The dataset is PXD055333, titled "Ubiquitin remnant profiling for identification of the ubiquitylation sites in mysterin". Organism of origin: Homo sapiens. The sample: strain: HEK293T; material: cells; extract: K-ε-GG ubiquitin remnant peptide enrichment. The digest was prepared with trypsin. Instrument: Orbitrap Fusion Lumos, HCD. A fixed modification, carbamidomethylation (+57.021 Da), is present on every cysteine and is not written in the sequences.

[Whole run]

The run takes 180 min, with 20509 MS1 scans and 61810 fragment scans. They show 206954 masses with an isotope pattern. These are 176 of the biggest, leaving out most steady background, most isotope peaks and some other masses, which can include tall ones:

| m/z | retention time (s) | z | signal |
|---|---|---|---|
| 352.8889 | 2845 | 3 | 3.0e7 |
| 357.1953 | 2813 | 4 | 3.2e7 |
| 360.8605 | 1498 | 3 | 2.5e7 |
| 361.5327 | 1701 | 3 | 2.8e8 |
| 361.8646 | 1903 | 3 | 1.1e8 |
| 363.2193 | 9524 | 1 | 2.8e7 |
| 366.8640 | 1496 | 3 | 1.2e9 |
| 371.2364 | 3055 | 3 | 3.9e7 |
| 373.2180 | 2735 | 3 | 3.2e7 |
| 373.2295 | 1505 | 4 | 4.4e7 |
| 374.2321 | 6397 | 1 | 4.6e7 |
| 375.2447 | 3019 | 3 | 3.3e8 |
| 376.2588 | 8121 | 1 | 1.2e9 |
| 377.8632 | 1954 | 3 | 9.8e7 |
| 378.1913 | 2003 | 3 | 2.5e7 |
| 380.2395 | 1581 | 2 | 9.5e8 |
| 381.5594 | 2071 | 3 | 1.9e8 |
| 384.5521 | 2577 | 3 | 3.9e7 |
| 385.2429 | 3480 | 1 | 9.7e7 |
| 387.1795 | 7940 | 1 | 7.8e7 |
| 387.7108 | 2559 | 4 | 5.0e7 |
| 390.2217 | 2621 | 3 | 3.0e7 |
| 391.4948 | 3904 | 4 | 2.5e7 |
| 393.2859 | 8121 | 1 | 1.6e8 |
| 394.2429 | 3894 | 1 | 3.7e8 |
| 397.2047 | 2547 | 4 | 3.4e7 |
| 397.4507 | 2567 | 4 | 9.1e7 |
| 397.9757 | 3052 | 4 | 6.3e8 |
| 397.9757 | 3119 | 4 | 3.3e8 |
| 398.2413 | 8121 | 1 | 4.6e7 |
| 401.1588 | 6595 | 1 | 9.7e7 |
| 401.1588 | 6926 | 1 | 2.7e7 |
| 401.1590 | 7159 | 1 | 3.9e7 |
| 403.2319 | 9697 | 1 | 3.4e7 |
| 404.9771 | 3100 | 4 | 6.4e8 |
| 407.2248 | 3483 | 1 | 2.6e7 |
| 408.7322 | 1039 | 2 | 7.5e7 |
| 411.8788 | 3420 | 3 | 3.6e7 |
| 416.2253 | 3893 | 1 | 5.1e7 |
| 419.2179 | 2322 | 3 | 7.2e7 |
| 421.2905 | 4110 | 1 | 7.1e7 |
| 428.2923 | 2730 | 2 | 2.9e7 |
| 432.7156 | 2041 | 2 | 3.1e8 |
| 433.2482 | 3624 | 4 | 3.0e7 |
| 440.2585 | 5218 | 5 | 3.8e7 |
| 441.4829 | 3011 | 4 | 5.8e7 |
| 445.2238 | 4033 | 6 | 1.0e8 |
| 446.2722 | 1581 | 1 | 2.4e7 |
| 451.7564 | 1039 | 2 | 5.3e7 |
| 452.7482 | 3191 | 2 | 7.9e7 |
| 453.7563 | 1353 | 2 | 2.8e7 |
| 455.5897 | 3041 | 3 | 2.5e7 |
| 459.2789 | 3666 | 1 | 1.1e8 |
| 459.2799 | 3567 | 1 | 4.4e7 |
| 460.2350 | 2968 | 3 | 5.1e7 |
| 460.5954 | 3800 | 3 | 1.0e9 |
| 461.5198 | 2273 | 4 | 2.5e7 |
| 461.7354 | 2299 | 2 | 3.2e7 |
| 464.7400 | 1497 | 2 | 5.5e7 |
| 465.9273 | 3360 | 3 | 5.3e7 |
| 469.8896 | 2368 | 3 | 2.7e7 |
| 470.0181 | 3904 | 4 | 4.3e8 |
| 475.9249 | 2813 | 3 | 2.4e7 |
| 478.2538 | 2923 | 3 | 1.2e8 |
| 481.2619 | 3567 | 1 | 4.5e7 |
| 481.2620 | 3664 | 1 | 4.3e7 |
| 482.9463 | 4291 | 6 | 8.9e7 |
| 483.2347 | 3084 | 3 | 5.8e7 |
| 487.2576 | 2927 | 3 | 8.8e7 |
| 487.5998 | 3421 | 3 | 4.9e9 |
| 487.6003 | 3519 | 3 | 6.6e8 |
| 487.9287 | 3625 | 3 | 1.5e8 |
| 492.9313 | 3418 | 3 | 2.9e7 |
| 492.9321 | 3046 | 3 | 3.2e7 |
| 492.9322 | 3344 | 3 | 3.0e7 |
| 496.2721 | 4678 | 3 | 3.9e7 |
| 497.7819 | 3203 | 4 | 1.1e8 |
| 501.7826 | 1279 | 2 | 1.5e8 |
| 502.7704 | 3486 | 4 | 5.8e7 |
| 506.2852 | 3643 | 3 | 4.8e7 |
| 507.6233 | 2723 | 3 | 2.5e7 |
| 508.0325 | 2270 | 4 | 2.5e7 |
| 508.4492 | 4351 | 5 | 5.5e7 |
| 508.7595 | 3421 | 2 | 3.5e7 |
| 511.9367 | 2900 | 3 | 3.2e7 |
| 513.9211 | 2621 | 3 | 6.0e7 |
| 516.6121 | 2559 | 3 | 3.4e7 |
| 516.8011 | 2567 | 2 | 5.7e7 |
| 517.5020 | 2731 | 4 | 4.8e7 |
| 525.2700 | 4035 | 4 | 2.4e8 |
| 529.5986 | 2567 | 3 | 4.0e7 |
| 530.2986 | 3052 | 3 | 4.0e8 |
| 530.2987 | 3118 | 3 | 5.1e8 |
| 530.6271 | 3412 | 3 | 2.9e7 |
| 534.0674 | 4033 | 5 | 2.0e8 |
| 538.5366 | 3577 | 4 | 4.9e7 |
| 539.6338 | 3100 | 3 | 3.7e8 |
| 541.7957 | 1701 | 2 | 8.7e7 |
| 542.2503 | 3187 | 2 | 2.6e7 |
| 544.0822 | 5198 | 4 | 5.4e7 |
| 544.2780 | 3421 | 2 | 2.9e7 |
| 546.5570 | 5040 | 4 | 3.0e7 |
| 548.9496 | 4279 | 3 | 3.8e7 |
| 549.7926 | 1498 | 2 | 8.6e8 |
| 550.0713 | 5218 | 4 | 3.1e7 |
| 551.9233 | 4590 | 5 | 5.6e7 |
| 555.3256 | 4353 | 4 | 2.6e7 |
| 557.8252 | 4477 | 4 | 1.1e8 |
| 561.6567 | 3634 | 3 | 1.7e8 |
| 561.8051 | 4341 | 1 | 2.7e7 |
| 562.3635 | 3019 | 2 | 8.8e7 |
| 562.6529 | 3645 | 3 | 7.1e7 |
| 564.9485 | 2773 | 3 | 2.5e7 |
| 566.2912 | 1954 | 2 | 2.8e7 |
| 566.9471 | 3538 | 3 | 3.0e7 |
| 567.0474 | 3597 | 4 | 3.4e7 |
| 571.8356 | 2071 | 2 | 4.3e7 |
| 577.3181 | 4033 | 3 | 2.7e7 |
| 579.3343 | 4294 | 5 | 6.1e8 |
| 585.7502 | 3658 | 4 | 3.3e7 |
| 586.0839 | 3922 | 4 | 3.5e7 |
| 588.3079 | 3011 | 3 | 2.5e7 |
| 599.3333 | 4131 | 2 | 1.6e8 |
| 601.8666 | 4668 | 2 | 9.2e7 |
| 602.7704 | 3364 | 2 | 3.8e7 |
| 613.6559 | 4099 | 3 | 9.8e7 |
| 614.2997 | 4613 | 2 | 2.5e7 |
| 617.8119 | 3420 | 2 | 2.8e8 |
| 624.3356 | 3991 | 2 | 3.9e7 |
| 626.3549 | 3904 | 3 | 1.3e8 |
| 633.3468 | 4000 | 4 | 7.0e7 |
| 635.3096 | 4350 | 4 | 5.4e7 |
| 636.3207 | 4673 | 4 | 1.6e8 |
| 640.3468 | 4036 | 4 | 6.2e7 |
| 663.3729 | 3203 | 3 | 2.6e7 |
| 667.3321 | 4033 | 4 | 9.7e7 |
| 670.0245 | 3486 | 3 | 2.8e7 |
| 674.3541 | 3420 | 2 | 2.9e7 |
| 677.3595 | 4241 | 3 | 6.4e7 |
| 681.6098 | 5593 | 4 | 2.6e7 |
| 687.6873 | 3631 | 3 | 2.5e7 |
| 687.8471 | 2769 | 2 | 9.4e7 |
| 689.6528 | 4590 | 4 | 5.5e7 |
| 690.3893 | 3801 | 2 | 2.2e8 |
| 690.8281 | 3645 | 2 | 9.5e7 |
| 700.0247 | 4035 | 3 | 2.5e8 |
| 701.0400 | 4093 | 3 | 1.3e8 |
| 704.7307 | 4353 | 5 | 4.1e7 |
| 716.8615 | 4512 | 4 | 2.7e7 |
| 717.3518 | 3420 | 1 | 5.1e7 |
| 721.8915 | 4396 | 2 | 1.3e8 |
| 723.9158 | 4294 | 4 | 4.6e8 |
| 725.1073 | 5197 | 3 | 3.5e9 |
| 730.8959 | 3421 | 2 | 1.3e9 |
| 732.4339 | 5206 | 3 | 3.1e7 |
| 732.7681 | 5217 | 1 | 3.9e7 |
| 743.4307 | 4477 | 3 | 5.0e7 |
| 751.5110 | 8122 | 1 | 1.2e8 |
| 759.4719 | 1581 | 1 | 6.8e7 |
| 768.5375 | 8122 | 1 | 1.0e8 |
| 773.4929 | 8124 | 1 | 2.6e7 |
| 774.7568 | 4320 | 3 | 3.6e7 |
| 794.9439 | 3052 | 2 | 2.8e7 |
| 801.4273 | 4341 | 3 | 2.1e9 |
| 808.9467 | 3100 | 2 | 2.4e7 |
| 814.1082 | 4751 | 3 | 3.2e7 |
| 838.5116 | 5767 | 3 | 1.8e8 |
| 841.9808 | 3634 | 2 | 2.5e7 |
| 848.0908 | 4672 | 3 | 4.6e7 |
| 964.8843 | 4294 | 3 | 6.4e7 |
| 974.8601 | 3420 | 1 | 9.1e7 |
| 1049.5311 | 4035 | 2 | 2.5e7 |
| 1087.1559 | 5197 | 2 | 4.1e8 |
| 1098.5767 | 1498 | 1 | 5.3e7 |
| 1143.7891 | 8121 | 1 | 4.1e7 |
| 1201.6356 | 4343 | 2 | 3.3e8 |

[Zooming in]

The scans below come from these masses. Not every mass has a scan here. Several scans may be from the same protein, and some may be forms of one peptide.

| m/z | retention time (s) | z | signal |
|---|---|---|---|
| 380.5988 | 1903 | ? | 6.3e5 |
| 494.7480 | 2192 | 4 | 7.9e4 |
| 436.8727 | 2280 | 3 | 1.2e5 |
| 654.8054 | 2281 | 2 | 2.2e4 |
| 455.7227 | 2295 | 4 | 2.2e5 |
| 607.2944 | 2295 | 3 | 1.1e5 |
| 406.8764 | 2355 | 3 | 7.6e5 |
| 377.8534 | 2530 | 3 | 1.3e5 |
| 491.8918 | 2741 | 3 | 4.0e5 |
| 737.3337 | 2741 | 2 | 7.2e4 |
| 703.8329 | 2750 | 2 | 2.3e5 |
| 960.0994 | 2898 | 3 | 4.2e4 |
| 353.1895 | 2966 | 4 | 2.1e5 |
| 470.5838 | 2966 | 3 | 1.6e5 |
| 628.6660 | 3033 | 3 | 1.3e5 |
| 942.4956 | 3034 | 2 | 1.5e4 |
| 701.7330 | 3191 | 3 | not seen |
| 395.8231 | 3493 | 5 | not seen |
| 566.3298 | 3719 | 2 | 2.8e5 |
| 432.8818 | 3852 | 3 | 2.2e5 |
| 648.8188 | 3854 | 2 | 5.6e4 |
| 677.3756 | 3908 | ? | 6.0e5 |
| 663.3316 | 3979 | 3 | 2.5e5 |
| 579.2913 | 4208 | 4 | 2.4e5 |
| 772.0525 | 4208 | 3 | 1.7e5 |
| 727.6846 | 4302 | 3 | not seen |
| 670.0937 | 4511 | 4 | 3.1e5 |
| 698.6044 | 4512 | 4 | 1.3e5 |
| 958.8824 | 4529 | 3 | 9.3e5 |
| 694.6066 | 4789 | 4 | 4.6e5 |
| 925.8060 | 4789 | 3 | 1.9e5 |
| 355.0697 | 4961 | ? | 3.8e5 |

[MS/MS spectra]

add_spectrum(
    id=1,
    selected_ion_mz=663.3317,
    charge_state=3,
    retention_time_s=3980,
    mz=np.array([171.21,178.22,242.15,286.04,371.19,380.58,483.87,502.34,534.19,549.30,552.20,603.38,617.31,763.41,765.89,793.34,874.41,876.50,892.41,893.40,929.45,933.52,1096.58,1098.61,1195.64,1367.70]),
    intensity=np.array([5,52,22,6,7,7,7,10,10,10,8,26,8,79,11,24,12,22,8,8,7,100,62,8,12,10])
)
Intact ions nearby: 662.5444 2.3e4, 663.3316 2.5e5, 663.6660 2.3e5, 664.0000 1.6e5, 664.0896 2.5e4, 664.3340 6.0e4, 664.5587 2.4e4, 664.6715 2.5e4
Assignments: 242.15 b2+, 371.19 b3+, 502.34 y3+, 603.38 y4+, 617.31 internal ICTK(gg), 763.41 y5+, 765.89 y12++, 793.34 b7+, 876.50 y6+, 892.41 b8+, 929.45 y15-NH3++, 933.52 y7+, 1096.58 y8+, 1195.64 y9+, 1367.70 y11+
Rank 1: IQESYGDVYGICTK(gg)LK (almost certain)

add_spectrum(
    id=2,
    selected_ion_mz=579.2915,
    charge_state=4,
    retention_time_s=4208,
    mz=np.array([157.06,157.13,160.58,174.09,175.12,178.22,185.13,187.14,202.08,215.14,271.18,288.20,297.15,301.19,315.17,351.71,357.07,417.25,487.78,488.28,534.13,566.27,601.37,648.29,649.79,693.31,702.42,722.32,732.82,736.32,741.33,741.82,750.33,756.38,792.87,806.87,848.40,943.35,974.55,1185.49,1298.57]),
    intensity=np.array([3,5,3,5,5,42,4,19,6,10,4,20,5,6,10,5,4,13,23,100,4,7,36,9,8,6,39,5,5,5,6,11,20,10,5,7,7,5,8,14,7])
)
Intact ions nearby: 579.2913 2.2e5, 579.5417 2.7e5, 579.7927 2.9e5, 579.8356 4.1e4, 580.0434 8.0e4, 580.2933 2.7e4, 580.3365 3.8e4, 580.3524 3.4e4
Assignments: 157.13 internal LA-CO, 174.09 a2+, 175.12 y1+, 185.13 internal LA, 187.14 internal IT-CO, 202.08 b2+, 215.14 internal IT, 271.18 y2-NH3+, 288.20 y2+, 297.15 b3-H2O+, 301.19 y5++, 315.17 b3+, 351.71 y6++, 417.25 y3+, 488.28 y4+, 601.37 y5+, 648.29 b11++, 702.42 y6+, 741.33 b13-H2O++, 741.82 b13-NH3++, 750.33 b13++, 806.87 b14++, 848.40 b15-H2O++
Rank 1: NSLK(gg)EANHDGDFGITLAELR (almost certain)

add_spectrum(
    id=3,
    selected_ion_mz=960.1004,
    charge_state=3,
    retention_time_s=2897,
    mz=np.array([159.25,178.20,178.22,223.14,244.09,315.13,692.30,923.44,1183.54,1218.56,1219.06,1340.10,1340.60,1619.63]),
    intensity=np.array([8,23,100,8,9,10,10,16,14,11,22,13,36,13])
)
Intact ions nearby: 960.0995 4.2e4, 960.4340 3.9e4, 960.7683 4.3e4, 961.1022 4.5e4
Assignments: 315.13 b3+, 923.44 y16++, 1218.56 y21++, 1219.06 y21++ iso1, 1340.10 y24++, 1340.60 y24++ iso1
Rank 1: AQDGAAMEMQPLKSEEGGDGDEK(gg)DKK (less likely); else AQDGAAMEMQPLKSEEGGDGDEKDK(gg)K (less likely); else AQDGAAMEMQPLK(gg)SEEGGDGDEKDKK (less likely)
Same sequence; the site is what is uncertain.

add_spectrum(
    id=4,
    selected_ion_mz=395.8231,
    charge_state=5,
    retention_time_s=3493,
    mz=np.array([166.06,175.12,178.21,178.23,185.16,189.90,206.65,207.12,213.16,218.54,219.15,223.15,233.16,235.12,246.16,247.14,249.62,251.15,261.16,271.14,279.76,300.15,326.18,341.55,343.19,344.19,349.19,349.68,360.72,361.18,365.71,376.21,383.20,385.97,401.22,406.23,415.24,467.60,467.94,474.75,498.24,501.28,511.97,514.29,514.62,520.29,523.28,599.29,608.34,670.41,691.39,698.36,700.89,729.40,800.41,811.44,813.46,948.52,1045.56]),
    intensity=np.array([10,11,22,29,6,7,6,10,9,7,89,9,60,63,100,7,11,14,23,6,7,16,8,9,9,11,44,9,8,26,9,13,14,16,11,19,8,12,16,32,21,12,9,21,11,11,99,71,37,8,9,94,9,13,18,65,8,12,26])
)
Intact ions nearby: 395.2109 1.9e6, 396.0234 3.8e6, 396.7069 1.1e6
Assignments: 175.12 y1+, 185.16 internal LV-CO, 207.12 internal PH-CO, 213.16 internal LV, 219.15 internal FV-CO, 223.15 internal HL-CO, 233.16 a2+, 235.12 internal PH, 246.16 y2+, 247.14 internal FV, 249.62 y4++, 251.15 internal HL, 261.16 b2+, 300.15 y5++, 326.18 internal TK(gg)-H2O, 344.19 internal TK(gg), 349.19 y9+++, 349.68 y6++, 361.18 y3+, 383.20 internal GTK(gg)-H2O, 401.22 internal GTK(gg), 406.23 y7++, 474.75 y8++, 498.24 y4+, 520.29 y13+++, 523.28 y9++, 599.29 y5+, 608.34 y11++, 698.36 y6+, 729.40 y12++, 811.44 y7+, 1045.56 y9+
Rank 1: IFVGTK(gg)GIPHLVTHDAR (almost certain)

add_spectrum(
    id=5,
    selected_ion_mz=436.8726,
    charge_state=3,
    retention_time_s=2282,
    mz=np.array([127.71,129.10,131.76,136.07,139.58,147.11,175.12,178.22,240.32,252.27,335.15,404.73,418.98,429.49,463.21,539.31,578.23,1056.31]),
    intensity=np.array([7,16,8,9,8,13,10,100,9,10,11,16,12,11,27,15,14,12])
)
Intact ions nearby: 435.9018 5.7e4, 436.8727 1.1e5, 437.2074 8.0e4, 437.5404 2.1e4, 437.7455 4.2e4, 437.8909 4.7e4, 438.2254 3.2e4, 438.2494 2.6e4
Assignments: 175.12 y1+, 335.15 y2+, 463.21 y3+, 578.23 y4+
Rank 1: IM(ox)K(gg)DLDQCR (almost certain)

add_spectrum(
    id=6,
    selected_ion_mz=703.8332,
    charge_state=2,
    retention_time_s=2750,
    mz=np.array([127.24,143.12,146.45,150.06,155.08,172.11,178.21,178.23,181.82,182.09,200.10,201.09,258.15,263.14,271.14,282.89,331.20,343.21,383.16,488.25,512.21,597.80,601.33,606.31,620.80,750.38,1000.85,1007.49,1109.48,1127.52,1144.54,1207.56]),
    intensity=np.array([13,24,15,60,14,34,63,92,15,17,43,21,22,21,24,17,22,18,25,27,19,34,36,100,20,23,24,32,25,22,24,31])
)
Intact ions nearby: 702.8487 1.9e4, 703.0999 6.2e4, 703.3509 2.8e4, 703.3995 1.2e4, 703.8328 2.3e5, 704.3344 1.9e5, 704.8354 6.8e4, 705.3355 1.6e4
Assignments: 150.06 y1+, 172.11 a2+, 182.09 b2-H2O+, 200.10 b2+, 258.15 internal SGI, 263.14 y2+, 271.14 b3+, 383.16 b4-NH3+, 488.25 internal K(gg)TSG, 512.21 b5-NH3+, 620.80 b11-NH3++, 750.38 y6+, 1007.49 y8+, 1144.54 b10+, 1207.56 y10+
Rank 1: QAAEEQK(gg)TSGIM (almost certain)

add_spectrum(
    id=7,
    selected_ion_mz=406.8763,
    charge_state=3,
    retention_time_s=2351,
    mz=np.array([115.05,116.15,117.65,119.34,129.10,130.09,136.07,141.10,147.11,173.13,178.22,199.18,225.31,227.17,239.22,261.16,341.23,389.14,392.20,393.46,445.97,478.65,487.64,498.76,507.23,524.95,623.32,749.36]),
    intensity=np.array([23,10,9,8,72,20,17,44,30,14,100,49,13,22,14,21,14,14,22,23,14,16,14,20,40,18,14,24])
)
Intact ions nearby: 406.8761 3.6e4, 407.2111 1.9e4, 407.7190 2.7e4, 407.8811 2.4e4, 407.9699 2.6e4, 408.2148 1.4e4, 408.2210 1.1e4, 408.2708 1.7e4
Assignments: 129.10 y1-H2O+, 130.09 y1-NH3+, 147.11 y1+, 199.18 a2+, 227.17 b2+, 261.16 y2+, 392.20 y3+, 507.23 y4+, 749.36 y5+
Rank 1: LLNEK(gg)DMNK (almost certain)

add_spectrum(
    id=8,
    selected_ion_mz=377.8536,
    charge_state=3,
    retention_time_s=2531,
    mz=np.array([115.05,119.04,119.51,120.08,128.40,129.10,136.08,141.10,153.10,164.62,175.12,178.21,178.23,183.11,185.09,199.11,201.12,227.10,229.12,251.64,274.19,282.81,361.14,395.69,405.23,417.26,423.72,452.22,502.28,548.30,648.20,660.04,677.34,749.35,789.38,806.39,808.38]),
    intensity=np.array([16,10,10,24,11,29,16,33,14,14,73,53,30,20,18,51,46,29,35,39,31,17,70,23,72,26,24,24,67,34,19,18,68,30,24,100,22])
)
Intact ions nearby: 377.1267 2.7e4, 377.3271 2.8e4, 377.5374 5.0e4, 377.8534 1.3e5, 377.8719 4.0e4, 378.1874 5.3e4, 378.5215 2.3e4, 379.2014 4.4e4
Assignments: 175.12 y1+, 201.12 a2+, 229.12 b2+, 417.26 y2+, 452.22 y6++, 548.30 y3+, 677.34 y4+, 806.39 y5+
Rank 1: LDPEEMK(gg)R (almost certain)

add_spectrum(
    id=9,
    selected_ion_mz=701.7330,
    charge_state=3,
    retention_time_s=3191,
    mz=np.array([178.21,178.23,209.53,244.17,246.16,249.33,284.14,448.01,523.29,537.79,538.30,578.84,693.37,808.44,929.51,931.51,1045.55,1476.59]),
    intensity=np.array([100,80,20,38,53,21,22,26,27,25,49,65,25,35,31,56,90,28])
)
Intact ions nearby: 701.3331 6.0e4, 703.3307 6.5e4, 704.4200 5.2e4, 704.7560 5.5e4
Compared with scan 4, this peptide measures about 128.10 Da heavier. Recurring here: that scan's y2+, y9+ and y9++.
Assignments: 246.16 y2+, 523.29 y9++, 808.44 y14++, 929.51 b16++, 931.51 y16++, 1045.55 y9+
Rank 1: KIFVGTK(gg)GIPHLVTHDAR (about even)

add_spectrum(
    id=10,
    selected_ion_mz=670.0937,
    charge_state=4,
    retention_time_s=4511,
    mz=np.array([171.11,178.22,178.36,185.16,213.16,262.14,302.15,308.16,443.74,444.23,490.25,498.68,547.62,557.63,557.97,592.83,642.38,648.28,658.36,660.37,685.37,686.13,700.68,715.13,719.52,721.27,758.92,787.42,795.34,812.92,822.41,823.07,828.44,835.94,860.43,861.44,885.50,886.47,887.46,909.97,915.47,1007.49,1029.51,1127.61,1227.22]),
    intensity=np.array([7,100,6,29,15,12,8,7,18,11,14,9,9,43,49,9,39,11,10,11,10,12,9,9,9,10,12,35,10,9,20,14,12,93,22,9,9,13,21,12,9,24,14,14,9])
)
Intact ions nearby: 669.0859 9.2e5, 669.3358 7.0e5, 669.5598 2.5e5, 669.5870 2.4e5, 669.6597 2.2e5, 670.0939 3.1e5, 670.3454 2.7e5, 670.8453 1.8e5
Assignments: 171.11 internal AV, 185.16 a2+, 213.16 b2+, 262.14 y2+, 302.15 internal FPG, 557.63 y15+++, 557.97 y15+++ iso1, 642.38 y6+, 685.37 y12++, 758.92 y13++, 787.42 y14++, 822.41 y20+++, 835.94 y15++, 860.43 b6+, 885.50 y8+, 1007.49 b7+, 1127.61 y10+
Rank 1: VLM(ox)EK(gg)EFPGFLENQKDPLAVDK (highly likely)

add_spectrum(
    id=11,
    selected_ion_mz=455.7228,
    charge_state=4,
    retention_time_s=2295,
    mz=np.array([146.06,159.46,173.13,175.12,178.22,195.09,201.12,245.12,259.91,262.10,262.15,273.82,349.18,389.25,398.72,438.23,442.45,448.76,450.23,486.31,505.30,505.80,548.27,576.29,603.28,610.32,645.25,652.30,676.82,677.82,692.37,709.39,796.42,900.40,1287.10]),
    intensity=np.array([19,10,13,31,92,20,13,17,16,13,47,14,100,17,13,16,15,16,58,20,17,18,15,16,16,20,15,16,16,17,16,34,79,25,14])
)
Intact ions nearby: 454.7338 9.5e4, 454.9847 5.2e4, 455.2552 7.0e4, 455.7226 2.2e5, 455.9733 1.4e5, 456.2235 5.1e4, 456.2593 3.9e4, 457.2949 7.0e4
Assignments: 175.12 y1+, 245.12 y2-NH3+, 262.15 y2+, 349.18 y3+, 450.23 y4+, 576.29 b9-NH3++, 652.30 y6+, 676.82 b11-H2O++, 900.40 y8+
Rank 1: QK(gg)QNLGHFTSDTSSR (highly likely)

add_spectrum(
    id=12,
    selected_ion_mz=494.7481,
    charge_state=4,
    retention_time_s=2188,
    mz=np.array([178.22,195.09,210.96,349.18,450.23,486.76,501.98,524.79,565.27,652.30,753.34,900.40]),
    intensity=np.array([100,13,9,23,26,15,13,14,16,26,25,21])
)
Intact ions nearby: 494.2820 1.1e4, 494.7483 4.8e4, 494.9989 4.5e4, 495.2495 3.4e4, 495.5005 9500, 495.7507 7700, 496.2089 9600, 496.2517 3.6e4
Against scan 11, the neutral mass is about 156.10 Da heavier. The peaks in common include that scan's y3+, y4+, y6+ and y8+.
Assignments: 195.09 internal GH, 349.18 y3+, 450.23 y4+, 565.27 y5+, 652.30 y6+, 753.34 y7+, 900.40 y8+
Rank 1: RQK(gg)QNLGHFTSDTSSR (highly likely)

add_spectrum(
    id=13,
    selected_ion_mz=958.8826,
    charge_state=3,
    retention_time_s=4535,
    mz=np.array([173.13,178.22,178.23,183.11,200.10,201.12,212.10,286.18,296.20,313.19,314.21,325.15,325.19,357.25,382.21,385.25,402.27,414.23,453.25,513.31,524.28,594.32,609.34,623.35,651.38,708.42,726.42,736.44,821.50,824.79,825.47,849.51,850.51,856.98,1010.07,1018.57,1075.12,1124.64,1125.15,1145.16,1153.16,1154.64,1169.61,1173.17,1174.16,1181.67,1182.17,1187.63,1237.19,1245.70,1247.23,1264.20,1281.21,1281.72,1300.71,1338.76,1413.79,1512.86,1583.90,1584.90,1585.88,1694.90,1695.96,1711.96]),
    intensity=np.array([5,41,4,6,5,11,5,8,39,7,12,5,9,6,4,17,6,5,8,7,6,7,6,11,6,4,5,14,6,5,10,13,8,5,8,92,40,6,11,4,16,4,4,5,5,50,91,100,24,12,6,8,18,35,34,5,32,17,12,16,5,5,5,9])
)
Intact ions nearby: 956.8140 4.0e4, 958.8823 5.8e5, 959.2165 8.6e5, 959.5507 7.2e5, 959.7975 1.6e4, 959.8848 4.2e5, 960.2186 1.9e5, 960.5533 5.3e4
Assignments: no assignments
Rank 1: no reliable match

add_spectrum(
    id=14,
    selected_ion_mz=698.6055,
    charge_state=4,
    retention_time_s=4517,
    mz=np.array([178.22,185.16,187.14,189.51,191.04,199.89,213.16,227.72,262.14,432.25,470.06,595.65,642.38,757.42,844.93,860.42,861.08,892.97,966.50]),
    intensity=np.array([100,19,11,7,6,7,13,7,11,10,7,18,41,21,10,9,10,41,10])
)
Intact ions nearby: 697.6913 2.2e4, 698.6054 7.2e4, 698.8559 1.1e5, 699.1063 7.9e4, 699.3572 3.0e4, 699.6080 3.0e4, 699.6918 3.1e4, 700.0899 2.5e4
Assignments: 185.16 a2+, 213.16 b2+, 262.14 y2+, 432.25 y4+, 595.65 y15+++, 642.38 y6+, 757.42 y7+, 860.42 b6+, 892.97 y15++, 966.50 y16++
Rank 1: VLM(ox)EK(gg)EFPGFLENQK(gg)DPLAVDK (about even)

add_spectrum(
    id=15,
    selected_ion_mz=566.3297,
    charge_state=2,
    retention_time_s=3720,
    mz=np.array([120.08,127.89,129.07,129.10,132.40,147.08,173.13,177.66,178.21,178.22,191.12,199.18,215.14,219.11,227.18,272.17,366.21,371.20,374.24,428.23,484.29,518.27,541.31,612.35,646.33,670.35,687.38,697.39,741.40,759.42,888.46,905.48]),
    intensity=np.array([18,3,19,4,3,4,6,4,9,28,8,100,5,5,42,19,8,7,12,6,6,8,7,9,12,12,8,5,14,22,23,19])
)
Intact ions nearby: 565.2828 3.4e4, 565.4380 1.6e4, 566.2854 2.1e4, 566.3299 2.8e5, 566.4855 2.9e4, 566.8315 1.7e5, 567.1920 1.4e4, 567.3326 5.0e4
Assignments: no assignments
Rank 1: unknown

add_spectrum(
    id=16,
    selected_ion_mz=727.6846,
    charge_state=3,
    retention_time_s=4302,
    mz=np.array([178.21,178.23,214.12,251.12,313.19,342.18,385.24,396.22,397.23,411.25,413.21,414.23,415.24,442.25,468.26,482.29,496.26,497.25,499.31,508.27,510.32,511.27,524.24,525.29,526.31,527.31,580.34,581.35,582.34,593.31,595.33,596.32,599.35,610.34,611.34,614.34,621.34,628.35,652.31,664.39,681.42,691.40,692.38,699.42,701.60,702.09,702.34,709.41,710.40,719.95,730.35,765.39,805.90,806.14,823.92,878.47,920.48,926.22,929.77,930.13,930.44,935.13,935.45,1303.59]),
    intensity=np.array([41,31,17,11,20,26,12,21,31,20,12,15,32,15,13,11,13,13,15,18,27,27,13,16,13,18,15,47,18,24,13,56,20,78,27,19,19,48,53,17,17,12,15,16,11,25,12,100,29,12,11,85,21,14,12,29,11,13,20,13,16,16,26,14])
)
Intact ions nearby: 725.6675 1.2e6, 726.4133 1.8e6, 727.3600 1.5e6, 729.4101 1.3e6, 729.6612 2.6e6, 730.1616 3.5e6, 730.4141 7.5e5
Assignments: 524.24 y4+, 652.31 y5+, 730.35 b6+, 765.39 y6+, 878.47 y7+, 1303.59 b11+
Rank 1: GSSK(gg)QQSEEDLLLQDFSR (highly likely)

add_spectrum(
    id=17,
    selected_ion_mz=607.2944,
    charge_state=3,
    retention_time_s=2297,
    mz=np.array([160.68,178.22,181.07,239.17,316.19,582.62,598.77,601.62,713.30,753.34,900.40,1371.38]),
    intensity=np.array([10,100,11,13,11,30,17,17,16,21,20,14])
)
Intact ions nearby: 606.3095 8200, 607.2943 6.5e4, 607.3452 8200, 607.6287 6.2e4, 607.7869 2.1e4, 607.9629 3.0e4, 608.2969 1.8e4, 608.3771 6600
Assignments: 601.62 precursor-NH3+++, 753.34 y7+, 900.40 y8+
Rank 1: QK(gg)QNLGHFTSDTSSR (about even)

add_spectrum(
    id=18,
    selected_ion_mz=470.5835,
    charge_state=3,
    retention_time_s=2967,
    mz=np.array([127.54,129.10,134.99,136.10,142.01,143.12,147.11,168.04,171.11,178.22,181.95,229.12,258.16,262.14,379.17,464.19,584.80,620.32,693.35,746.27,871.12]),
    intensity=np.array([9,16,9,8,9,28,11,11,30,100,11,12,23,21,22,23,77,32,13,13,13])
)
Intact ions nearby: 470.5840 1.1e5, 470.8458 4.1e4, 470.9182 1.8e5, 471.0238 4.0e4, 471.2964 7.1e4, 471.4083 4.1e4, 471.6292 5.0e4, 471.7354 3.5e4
Assignments: 129.10 y1-H2O+, 143.12 a2+, 147.11 y1+, 171.11 b2+, 229.12 internal LD, 262.14 y2+, 584.80 y8++, 620.32 y9++
Rank 1: VAAPK(gg)HWMLDK (highly likely)

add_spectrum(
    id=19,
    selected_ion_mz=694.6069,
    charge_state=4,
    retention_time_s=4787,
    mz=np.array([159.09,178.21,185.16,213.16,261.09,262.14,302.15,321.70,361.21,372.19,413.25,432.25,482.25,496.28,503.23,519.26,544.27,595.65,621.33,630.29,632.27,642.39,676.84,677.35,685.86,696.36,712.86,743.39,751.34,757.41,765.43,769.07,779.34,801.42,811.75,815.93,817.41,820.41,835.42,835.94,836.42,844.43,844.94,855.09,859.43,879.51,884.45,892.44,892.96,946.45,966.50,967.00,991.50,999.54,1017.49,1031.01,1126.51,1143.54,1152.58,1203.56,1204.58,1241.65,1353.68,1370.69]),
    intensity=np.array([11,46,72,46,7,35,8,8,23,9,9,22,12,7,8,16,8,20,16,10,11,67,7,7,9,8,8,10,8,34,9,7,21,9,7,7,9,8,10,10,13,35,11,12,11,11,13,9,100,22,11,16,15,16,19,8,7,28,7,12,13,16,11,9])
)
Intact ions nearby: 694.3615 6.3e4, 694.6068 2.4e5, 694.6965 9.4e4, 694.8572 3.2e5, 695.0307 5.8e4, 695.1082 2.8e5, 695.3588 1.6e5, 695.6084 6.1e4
Against scan 10, the neutral mass is about 98.05 Da heavier. The peaks in common include that scan's b2+, y2+ and y6+. Shifted by that mass, divided by the ion's charge: scan 10's y20+++ to 855.09.
Assignments: 185.16 a2+, 213.16 b2+, 261.09 internal ME, 262.14 y2+, 302.15 internal FPG, 321.70 y6++, 361.21 y3+, 372.19 internal EK(gg), 432.25 y4+, 496.28 internal PLAVD, 503.23 internal MEK(gg), 519.26 internal K(gg)EF, 595.65 y15+++, 621.33 y10++, 632.27 internal MEK(gg)E, 642.39 y6+, 676.84 y11-H2O++, 685.86 y11++, 757.41 y7+, 815.93 y13++, 835.94 y14-NH3++, 844.43 b6+, 855.09 y20+++, 884.45 y15-NH3++, 892.96 y15++, 966.50 y16++, 967.00 y16++ iso1, 991.50 b7+, 999.54 y8+, 1031.01 y17++, 1241.65 y10+, 1353.68 y11-NH3+, 1370.69 y11+
Rank 1: VLMEK(gg)EFPGFLENQK(gg)DPLAVDK (highly likely)

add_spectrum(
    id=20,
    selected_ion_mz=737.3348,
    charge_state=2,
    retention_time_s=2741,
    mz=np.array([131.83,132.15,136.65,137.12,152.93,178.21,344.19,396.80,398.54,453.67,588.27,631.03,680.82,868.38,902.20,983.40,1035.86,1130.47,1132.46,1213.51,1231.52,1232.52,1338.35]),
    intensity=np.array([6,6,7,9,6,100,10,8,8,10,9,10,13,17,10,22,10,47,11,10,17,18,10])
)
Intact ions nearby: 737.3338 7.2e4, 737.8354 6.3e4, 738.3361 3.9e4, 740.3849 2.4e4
Assignments: 344.19 b2+, 588.27 b4-H2O+, 868.38 y7+, 983.40 y8+, 1130.47 y9+, 1213.51 y10-H2O+, 1231.52 y10+, 1232.52 y10+ iso1
Rank 1: K(gg)TFDSENDTFR (highly likely)

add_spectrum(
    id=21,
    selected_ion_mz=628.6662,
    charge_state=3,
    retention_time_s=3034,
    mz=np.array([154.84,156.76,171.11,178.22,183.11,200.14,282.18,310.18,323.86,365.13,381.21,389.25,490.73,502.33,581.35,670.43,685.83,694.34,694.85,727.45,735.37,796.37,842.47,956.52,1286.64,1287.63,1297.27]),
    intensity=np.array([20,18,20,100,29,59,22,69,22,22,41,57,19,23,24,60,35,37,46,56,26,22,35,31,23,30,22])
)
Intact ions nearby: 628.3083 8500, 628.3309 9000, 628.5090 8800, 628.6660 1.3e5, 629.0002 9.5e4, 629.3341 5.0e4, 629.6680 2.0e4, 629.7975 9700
Assignments: 171.11 internal VA, 200.14 a2+, 282.18 internal PAL, 310.18 b3-NH3+, 381.21 b4-NH3+, 389.25 y2+, 502.33 y3+, 670.43 y5+, 685.83 y13-NH3++, 694.34 y13++, 694.85 y13++ iso1, 727.45 y6+, 735.37 y14-NH3++, 842.47 y7+, 956.52 y8+, 1286.64 y12+
Rank 1: QVVAVTGDGTNDGPALK(gg)K (highly likely); else QVVAVTGDGTNDGPALKK(gg) (less likely)
Same sequence; the site is what is uncertain.

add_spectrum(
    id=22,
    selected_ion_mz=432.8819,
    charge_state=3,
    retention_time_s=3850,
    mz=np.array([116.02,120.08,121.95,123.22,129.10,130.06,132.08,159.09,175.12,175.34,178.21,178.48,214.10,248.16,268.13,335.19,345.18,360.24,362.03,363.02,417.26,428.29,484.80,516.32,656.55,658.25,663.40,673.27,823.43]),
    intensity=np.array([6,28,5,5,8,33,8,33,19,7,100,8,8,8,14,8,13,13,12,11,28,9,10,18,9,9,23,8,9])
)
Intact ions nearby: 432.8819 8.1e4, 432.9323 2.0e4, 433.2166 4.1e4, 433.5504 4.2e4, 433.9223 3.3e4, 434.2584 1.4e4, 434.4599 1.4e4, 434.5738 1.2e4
Assignments: 120.08 Imm-F, 159.09 Imm-W, 175.12 y1+, 417.26 y2+, 516.32 y3+, 663.40 y4+, 823.43 y5+
Rank 1: WWTCFVK(gg)R (almost certain)

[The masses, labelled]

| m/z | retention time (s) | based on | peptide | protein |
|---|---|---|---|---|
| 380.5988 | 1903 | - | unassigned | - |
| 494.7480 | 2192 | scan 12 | RQK(gg)QNLGHFTSDTSSR | TMEFF1 |
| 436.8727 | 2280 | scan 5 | IM(ox)K(gg)DLDQCR | S100A10 |
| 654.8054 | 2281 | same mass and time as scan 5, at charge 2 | IM(ox)K(gg)DLDQCR | S100A10 |
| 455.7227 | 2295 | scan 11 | QK(gg)QNLGHFTSDTSSR | TMEFF1 |
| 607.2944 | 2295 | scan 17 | QK(gg)QNLGHFTSDTSSR (uncertain) | TMEFF1, if the peptide is right |
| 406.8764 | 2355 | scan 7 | LLNEK(gg)DMNK | WAPL |
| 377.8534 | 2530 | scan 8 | LDPEEMK(gg)R | TOMM5 |
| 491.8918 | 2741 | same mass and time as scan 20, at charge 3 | K(gg)TFDSENDTFR | KDELR3 |
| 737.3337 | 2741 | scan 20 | K(gg)TFDSENDTFR | KDELR3 |
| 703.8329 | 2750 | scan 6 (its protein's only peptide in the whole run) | QAAEEQK(gg)TSGIM | COX14 (rests on one peptide) |
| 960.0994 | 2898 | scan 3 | AQDGAAMEMQPLKSEEGGDGDEK(gg)DKK (only a guess) | ATP2B1, if the peptide is right |
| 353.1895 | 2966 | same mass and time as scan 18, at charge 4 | VAAPK(gg)HWMLDK | RPS4X (or a close relative) |
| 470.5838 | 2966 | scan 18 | VAAPK(gg)HWMLDK | RPS4X (or a close relative) |
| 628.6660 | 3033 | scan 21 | QVVAVTGDGTNDGPALK(gg)K (site uncertain) | ATP2B1 (or a close relative) |
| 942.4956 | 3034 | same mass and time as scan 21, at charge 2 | QVVAVTGDGTNDGPALK(gg)K (site uncertain) | ATP2B1 (or a close relative) |
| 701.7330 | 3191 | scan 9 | KIFVGTK(gg)GIPHLVTHDAR (uncertain) | RPS4X, if the peptide is right |
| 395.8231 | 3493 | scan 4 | IFVGTK(gg)GIPHLVTHDAR | RPS4X |
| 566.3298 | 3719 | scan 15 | unassigned | - |
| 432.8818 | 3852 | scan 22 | WWTCFVK(gg)R | ARPC3 |
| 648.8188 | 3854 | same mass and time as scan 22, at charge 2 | WWTCFVK(gg)R | ARPC3 |
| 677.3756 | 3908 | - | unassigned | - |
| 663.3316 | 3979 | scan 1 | IQESYGDVYGICTK(gg)LK | ATP2B1 |
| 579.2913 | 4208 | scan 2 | NSLK(gg)EANHDGDFGITLAELR | ATP2B1 |
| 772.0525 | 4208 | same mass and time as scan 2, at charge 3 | NSLK(gg)EANHDGDFGITLAELR | ATP2B1 |
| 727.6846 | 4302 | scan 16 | GSSK(gg)QQSEEDLLLQDFSR | SSR3 |
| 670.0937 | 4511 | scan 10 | VLM(ox)EK(gg)EFPGFLENQKDPLAVDK | S100A10 |
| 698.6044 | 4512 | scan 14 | VLM(ox)EK(gg)EFPGFLENQK(gg)DPLAVDK (only a guess) | S100A10, if the peptide is right |
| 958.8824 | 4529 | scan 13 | unassigned | - |
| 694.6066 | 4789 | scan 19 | VLMEK(gg)EFPGFLENQK(gg)DPLAVDK | S100A10 |
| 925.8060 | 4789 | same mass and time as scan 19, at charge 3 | VLMEK(gg)EFPGFLENQK(gg)DPLAVDK | S100A10 |
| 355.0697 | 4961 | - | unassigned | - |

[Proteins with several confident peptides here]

- Scans 1, 2 and 21: 3 peptides of Plasma membrane calcium-transporting ATPase 1 (ATP2B1, P20020). These scans cover residues 16-35, 49-64 and 790-807 of its 1220 residues. 1 of the peptides could also come from a close relative. Scan 3 may belong here too.
- Scans 4 and 18: 2 peptides of Small ribosomal subunit protein eS4, X isoform (RPS4X, P62701). These scans cover residues 12-22 and 129-145 of its 263 residues. 1 of the peptides could also come from a close relative. Scan 9 may belong here too.
- Scans 5, 10 and 19: 2 peptides of Protein S100-A10 (S100A10, P60903). These scans cover residues 33-63 of its 97 residues. Scan 14 may belong here too.
- Scans 11 and 12: 2 peptides of Tomoregulin-1 (TMEFF1, Q8IYR6). These scans cover residues 363-378 of its 380 residues. Scan 17 may belong here too.